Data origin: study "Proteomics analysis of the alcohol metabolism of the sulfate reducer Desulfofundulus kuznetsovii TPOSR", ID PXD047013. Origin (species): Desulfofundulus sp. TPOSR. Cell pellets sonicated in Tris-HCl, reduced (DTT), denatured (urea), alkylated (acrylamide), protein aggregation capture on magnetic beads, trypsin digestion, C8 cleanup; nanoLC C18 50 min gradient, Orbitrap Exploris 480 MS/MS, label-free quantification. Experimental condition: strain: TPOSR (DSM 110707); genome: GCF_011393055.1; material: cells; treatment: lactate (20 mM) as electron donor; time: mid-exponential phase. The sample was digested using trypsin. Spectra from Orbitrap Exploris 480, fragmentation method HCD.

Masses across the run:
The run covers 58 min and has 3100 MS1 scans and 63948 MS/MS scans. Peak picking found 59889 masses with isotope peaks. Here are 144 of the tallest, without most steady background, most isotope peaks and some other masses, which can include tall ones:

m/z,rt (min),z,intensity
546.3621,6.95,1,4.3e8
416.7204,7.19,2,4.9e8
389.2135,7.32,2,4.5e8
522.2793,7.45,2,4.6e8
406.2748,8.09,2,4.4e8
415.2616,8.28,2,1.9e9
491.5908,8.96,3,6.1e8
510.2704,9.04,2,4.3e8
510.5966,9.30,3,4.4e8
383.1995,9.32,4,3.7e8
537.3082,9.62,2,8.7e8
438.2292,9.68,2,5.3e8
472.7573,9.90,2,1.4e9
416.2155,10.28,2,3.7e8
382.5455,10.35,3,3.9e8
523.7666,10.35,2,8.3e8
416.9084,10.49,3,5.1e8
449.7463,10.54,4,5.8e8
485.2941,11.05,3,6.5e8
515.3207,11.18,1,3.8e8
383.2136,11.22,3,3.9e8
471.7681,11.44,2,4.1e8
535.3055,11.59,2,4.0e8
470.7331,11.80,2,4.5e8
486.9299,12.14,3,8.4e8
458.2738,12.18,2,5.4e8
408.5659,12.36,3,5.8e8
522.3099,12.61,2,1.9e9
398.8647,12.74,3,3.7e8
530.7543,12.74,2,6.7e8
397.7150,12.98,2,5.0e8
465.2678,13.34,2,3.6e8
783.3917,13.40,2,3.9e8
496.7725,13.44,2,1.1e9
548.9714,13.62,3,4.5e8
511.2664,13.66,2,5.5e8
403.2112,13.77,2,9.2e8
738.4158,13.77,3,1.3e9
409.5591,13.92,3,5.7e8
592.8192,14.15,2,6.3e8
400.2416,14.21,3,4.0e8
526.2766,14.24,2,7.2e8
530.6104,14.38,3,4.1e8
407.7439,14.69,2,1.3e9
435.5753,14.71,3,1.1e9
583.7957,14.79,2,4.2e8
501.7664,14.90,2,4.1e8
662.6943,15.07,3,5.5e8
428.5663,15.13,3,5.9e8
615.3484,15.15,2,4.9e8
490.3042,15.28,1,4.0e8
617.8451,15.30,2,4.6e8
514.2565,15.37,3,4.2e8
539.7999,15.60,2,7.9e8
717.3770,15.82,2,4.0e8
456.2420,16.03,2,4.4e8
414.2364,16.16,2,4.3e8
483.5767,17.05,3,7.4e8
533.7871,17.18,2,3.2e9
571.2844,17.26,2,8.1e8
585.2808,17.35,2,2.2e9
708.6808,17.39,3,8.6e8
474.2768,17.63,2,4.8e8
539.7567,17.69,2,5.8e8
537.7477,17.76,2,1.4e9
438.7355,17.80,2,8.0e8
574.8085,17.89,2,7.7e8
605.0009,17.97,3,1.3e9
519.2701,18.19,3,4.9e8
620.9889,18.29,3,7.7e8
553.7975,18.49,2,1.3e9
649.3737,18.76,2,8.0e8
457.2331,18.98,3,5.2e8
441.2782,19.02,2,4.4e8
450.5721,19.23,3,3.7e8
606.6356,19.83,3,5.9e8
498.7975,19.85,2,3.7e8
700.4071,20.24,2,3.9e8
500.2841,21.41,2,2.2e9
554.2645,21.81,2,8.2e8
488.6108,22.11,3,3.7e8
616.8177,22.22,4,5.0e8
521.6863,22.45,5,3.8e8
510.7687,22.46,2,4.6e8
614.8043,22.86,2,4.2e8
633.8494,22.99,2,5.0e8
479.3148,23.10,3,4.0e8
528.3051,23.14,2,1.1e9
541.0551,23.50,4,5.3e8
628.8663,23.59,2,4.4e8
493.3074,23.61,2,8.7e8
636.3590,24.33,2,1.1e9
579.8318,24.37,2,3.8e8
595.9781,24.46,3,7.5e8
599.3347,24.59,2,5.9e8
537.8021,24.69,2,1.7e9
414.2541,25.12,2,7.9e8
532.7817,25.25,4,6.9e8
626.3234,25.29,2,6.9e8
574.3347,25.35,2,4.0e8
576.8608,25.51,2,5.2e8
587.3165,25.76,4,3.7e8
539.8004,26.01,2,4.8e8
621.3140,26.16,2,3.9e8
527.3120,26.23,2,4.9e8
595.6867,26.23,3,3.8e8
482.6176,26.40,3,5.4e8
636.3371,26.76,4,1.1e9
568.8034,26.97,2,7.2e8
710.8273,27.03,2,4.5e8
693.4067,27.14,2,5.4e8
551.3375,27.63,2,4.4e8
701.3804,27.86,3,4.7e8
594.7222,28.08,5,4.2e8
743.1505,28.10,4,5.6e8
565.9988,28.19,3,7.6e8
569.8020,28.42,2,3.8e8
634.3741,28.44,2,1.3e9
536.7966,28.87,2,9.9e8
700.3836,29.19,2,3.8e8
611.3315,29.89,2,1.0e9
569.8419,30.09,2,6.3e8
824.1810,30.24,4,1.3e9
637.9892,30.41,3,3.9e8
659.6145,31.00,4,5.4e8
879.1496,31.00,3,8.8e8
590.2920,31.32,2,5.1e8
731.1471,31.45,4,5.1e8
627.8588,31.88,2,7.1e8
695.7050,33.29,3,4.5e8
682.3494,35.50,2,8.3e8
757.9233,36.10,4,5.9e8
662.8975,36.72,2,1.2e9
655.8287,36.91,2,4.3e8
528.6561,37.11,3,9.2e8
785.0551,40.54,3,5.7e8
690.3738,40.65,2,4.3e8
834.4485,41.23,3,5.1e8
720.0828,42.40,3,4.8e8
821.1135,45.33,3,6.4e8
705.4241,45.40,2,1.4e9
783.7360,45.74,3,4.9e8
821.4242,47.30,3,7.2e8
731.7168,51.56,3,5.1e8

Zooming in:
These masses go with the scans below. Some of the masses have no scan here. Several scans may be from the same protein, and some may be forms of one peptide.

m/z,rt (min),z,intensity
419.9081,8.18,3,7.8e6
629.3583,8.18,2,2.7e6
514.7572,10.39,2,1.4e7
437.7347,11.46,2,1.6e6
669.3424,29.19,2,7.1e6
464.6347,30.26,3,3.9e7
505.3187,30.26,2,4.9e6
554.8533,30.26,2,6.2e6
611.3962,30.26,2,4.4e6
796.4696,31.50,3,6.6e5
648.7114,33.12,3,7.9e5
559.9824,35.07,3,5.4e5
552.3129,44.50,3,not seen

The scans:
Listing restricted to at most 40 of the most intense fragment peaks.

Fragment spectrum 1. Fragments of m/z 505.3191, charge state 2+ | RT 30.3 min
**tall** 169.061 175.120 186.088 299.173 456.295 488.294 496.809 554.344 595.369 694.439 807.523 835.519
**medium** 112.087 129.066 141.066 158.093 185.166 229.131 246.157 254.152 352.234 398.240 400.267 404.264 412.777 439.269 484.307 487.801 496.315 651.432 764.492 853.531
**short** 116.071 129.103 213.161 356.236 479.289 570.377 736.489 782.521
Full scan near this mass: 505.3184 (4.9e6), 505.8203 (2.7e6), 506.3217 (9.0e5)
Sequence: GQLVRPLAR
P(correct): 0.99
Peak assignments:
mz,ion
175.120,y1
246.157,y2
456.295,y4
356.236,y6²⁺
412.777,y7²⁺
186.088,b2
299.173,b3
398.240,b4
554.344,b5
835.519,b8
229.131,y2-NH3
439.269,y4-NH3
595.369,y5-NH3
694.439,y6-NH3
807.523,y7-NH3
404.264,y7-NH3²⁺
169.061,b2-NH3
158.093,a2
496.315,p-H2O²⁺
496.809,p-NH3²⁺
185.166,int(LV-CO)
213.161,int(LV)
112.087,imm R-NH3

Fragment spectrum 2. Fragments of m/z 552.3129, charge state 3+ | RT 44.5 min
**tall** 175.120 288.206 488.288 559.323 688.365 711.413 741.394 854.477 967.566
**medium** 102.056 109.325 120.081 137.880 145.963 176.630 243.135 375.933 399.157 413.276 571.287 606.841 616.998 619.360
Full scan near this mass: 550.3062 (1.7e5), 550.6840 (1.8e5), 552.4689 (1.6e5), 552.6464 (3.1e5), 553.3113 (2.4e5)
Sequence: DADRIIGLLEAAELR
P(correct): 0.99
Peak assignments:
mz,ion
175.120,y1
288.206,y2
488.288,y4
559.323,y5
688.365,y6
571.287,b5
741.394,b7
854.477,b8
967.566,b9
243.135,int(LE)
102.056,imm E

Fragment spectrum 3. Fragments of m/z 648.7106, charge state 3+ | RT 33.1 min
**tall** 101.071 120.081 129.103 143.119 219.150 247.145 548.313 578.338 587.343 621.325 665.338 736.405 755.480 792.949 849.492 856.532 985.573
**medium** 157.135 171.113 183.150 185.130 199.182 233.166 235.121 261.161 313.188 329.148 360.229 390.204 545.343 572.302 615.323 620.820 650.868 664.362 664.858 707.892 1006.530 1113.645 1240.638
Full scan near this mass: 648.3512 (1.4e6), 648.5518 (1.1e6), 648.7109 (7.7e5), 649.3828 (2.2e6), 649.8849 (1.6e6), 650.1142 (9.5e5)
Sequence: FVIIGNSAAGVAAVETLRR
P(correct): 0.90
Peak assignments:
mz,ion
650.868,y13²⁺
707.892,y14²⁺
736.405,y15²⁺
792.949,y16²⁺
849.492,y17²⁺
247.145,b2
360.229,b3
219.150,a2
120.081,imm F

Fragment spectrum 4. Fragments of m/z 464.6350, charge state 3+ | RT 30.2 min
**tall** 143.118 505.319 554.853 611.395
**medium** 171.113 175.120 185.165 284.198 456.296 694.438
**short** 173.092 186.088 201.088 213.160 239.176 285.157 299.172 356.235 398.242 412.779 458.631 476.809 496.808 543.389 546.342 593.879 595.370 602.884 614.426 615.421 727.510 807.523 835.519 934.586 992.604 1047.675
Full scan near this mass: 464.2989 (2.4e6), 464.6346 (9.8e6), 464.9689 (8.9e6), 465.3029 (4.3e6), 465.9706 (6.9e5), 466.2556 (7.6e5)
Against scan 1, the neutral mass is about 382.26 Da heavier. The two peak together, so the shorter may have broken off the longer in the ion source. Recurring here: scan 1's y1, y4, y6²⁺ and y7²⁺.
Sequence: GLLVGQLVRPLAR
P(correct): 0.99
Peak assignments:
mz,ion
175.120,y1
456.296,y4
356.235,y6²⁺
412.779,y7²⁺
476.809,y8²⁺
505.319,y9²⁺
554.853,y10²⁺
611.395,y11²⁺
171.113,b2
284.198,b3
595.370,y5-NH3
694.438,y6-NH3
807.523,y7-NH3
992.604,y9-NH3
496.808,y9-NH3²⁺
546.342,y10-NH3²⁺
602.884,y11-NH3²⁺
143.118,a2
458.631,p-H2O³⁺
185.165,int(LV-CO)
186.088,int(GQ)
213.160,int(LV)
285.157,int(VGQ)
299.172,int(GQL)
398.242,int(LVGQ)

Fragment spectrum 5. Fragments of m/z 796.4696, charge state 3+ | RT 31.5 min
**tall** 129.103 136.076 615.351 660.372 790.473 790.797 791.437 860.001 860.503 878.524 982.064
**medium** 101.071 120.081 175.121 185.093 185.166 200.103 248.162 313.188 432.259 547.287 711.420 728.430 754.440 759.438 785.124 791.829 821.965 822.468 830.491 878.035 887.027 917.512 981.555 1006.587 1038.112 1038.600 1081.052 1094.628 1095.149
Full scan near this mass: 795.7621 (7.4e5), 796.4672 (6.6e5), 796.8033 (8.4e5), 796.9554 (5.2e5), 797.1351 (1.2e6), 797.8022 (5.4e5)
Sequence: QALIKDKRFEGLFLLPAAQTK
P(correct): 0.90
Peak assignments:
mz,ion
248.162,y2
615.351,y6
728.430,y7
860.001,y15²⁺
917.512,y16²⁺
981.555,y17²⁺
1038.112,y18²⁺
1094.628,y19²⁺
200.103,b2
313.188,b3
830.491,b14²⁺
887.027,b15²⁺
1006.587,b18²⁺
129.103,y1-H2O
821.965,b14-NH3²⁺
878.035,b15-H2O²⁺
878.524,b15-NH3²⁺
101.071,a1
790.473,p-H2O³⁺
790.797,p-NH3³⁺
120.081,imm F
822.468,b14-NH3²⁺ iso1
860.503,y15²⁺ iso1
982.064,y17²⁺ iso1

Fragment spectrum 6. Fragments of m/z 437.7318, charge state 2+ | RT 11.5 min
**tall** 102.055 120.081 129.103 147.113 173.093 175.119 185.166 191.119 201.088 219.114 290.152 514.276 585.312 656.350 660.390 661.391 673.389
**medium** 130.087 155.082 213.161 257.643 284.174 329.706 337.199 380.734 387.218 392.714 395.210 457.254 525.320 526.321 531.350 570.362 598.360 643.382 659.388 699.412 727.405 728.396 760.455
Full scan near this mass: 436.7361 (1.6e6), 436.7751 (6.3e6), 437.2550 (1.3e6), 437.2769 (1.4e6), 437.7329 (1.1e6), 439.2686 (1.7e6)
Sequence: AFAAGPQGR
P(correct): 0.99
Peak assignments:
mz,ion
175.119,y1
457.254,y4
514.276,y5
257.643,y5²⁺
585.312,y6
656.350,y7
219.114,b2
290.152,b3
191.119,a2
155.082,int(GP)
120.081,imm F

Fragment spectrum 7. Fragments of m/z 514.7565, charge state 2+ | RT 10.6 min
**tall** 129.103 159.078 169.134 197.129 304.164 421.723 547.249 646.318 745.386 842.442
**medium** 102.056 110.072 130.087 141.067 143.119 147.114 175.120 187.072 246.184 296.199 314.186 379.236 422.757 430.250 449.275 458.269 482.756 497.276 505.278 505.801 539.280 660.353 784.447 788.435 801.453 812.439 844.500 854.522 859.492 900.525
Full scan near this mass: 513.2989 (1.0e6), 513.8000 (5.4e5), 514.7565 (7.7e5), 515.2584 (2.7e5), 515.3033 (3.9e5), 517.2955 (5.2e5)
Sequence: GEPVVQDER
P(correct): 0.99
Peak assignments:
mz,ion
175.120,y1
304.164,y2
547.249,y4
646.318,y5
745.386,y6
842.442,y7
421.723,y7²⁺
187.072,b2
159.078,a2
169.134,int(PV-CO)
197.129,int(PV)
296.199,int(PVV)
102.056,imm E

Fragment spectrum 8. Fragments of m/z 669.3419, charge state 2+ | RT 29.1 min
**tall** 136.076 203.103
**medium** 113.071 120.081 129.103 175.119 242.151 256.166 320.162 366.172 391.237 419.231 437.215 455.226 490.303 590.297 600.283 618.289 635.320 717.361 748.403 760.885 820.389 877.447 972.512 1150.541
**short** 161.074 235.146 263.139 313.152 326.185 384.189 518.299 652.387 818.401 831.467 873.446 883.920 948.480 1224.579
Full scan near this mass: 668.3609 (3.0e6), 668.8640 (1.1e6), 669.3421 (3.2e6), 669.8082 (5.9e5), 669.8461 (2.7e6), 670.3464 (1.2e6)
Sequence: VGVYVPGGTAAYPS
P(correct): 0.75
Peak assignments:
mz,ion
203.103,y2
366.172,y3
820.389,y9
256.166,b3
419.231,b4
518.299,b5
972.512,b11
129.103,a2
391.237,a4
490.303,a5
235.146,int(VY-CO)
263.139,int(VY)
313.152,int(PGGT)
320.162,int(GVY)
384.189,int(PGGTA)
455.226,int(PGGTAA)
136.076,imm Y

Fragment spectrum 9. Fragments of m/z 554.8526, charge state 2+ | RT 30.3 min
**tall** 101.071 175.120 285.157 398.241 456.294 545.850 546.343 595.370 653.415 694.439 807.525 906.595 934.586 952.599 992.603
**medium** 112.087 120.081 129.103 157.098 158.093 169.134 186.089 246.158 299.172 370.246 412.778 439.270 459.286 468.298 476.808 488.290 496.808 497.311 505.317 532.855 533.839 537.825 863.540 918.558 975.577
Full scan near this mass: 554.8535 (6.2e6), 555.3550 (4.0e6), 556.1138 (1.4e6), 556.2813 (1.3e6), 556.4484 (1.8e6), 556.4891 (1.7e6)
Relative to scan 1, this peptide measures about 99.07 Da heavier. The two peak together, so the shorter may have broken off the longer in the ion source. Recurring here: scan 1's y1, y2, y4 and y7²⁺. Shifted by that mass: scan 1's b2 to 285.157 (b3 here), b3 to 398.241 (b4 here), b4 to 497.311 (b5 here), b5 to 653.415 (b6 here), b8 to 934.586 (b9 here).
Sequence: VGQLVRPLAR
P(correct): 0.99
Peak assignments:
mz,ion
175.120,y1
246.158,y2
456.294,y4
412.778,y7²⁺
952.599,y8
476.808,y8²⁺
505.317,y9²⁺
157.098,b2
285.157,b3
398.241,b4
497.311,b5
653.415,b6
863.540,b8
934.586,b9
158.093,y1-NH3
439.270,y4-NH3
595.370,y5-NH3
694.439,y6-NH3
807.525,y7-NH3
468.298,y8-NH3²⁺
992.603,y9-NH3
496.808,y9-NH3²⁺
459.286,b9-NH3²⁺
129.103,a2
370.246,a4
906.595,a9
545.850,p-H2O²⁺
546.343,p-NH3²⁺
186.089,int(GQ)
299.172,int(GQL)
101.071,imm Q
112.087,imm R-NH3

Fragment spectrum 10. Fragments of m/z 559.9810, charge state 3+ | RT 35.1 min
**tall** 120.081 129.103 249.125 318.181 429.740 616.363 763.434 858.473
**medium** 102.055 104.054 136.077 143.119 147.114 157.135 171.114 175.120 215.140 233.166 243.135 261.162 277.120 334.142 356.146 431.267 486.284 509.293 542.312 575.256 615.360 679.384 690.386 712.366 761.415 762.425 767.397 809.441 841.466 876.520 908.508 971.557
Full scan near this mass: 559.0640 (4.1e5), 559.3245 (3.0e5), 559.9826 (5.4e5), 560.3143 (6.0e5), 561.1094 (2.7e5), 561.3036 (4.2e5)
Sequence: FEGLFLLPAAQTKDK
P(correct): 0.99
Peak assignments:
mz,ion
147.114,y1
690.386,y6
761.415,y7
858.473,y8
429.740,y8²⁺
971.557,y9
486.284,y9²⁺
616.363,y11²⁺
277.120,b2
334.142,b3
129.103,y1-H2O
249.125,a2
143.119,int(GL-CO)
171.114,int(GL)
233.166,int(LF-CO)
261.162,int(LF)
318.181,int(GLF)
431.267,int(GLFL)
102.055,imm E
120.081,imm F

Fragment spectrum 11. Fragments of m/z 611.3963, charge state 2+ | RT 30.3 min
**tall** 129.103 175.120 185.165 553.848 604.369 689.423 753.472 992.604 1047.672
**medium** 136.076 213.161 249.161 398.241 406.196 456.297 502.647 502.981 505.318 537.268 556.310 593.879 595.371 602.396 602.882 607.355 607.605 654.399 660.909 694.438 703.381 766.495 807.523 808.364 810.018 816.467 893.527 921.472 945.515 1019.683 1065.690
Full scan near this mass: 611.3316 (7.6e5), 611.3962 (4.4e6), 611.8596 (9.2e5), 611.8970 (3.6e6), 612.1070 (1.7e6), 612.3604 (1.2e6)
Compared with scan 9, this peptide measures about 113.09 Da heavier. The two peak together, so the shorter may have broken off the longer in the ion source. The peaks in common include that scan's y1, y4 and y9²⁺. Shifted by that mass: that scan's b3 to 398.241 (b4 here), b6 to 766.495 (b7 here), b9 to 1047.672 (b10 here).
Sequence: LVGQLVRPLAR
P(correct): 0.80
Peak assignments:
mz,ion
175.120,y1
456.297,y4
505.318,y9²⁺
213.161,b2
398.241,b4
766.495,b7
1047.672,b10
595.371,y5-NH3
694.438,y6-NH3
807.523,y7-NH3
992.604,y9-NH3
185.165,a2
602.396,p-H2O²⁺
602.882,p-NH3²⁺

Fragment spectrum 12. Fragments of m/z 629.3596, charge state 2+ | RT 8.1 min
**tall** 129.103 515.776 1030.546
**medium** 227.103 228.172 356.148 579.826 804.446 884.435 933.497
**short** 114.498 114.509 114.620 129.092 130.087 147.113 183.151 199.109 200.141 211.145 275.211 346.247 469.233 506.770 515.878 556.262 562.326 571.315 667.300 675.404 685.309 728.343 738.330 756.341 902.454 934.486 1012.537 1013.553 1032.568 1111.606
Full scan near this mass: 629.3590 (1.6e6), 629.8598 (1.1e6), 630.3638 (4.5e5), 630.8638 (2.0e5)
Sequence: VKPEEISEAKK
P(correct): 0.99
Peak assignments:
mz,ion
147.113,y1
275.211,y2
346.247,y3
562.326,y5
675.404,y6
804.446,y7
933.497,y8
1030.546,y9
515.776,y9²⁺
579.826,y10²⁺
228.172,b2
1111.606,b10
129.103,y1-H2O
130.087,y1-NH3
1012.537,y9-H2O
506.770,y9-H2O²⁺
571.315,y10-NH3²⁺
211.145,b2-NH3
199.109,int(PE-CO)
200.141,int(AK)
227.103,int(PE)
356.148,int(PEE)
469.233,int(PEEI)
556.262,int(PEEIS)
685.309,int(PEEISE)

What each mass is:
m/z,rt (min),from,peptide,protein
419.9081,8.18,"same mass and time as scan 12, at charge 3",VKPEEISEAKK,hisD
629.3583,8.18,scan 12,VKPEEISEAKK,hisD
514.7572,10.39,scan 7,GEPVVQDER,Septum site-determining protein MinD (A0A1M6FJB3)
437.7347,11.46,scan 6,AFAAGPQGR,Pyridine nucleotide-disulphide oxidoreductase (A0A1M6AKN4)
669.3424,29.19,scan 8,VGVYVPGGTAAYPS (uncertain),"hisD, if the peptide is right"
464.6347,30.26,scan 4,GLLVGQLVRPLAR,hisD
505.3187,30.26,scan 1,GQLVRPLAR,hisD
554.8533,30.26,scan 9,VGQLVRPLAR,hisD
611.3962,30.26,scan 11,LVGQLVRPLAR (uncertain),"hisD, if the peptide is right"
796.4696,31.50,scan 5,QALIKDKRFEGLFLLPAAQTK,Septum site-determining protein MinD (A0A1M6FJB3)
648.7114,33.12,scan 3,FVIIGNSAAGVAAVETLRR,Pyridine nucleotide-disulphide oxidoreductase (A0A1M6AKN4)
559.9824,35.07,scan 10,FEGLFLLPAAQTKDK,Septum site-determining protein MinD (A0A1M6FJB3)
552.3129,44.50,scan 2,DADRIIGLLEAAELR,Septum site-determining protein MinD (A0A1M6FJB3)

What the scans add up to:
- Scans 1, 4, 9 and 12: 4 peptides of Histidinol dehydrogenase (hisD, A0A1M6IUS5, Desulfofundulus thermosubterraneus). These scans cover residues 64-74 and 110-122 of its 435 residues. Scans 8 and 11 may belong here too.
- Scans 2, 5, 7 and 10: 4 peptides of Septum site-determining protein MinD (SAMN02745219_01489, A0A1M6FJB3, Desulfofundulus thermosubterraneus). These scans cover residues 72-94, 151-165 and 215-223 of its 264 residues.
- Scans 3 and 6: 2 peptides of Pyridine nucleotide-disulphide oxidoreductase (SAMN02745219_00174, A0A1M6AKN4, Desulfofundulus thermosubterraneus). These scans cover residues 3-21 and 210-218 of its 428 residues.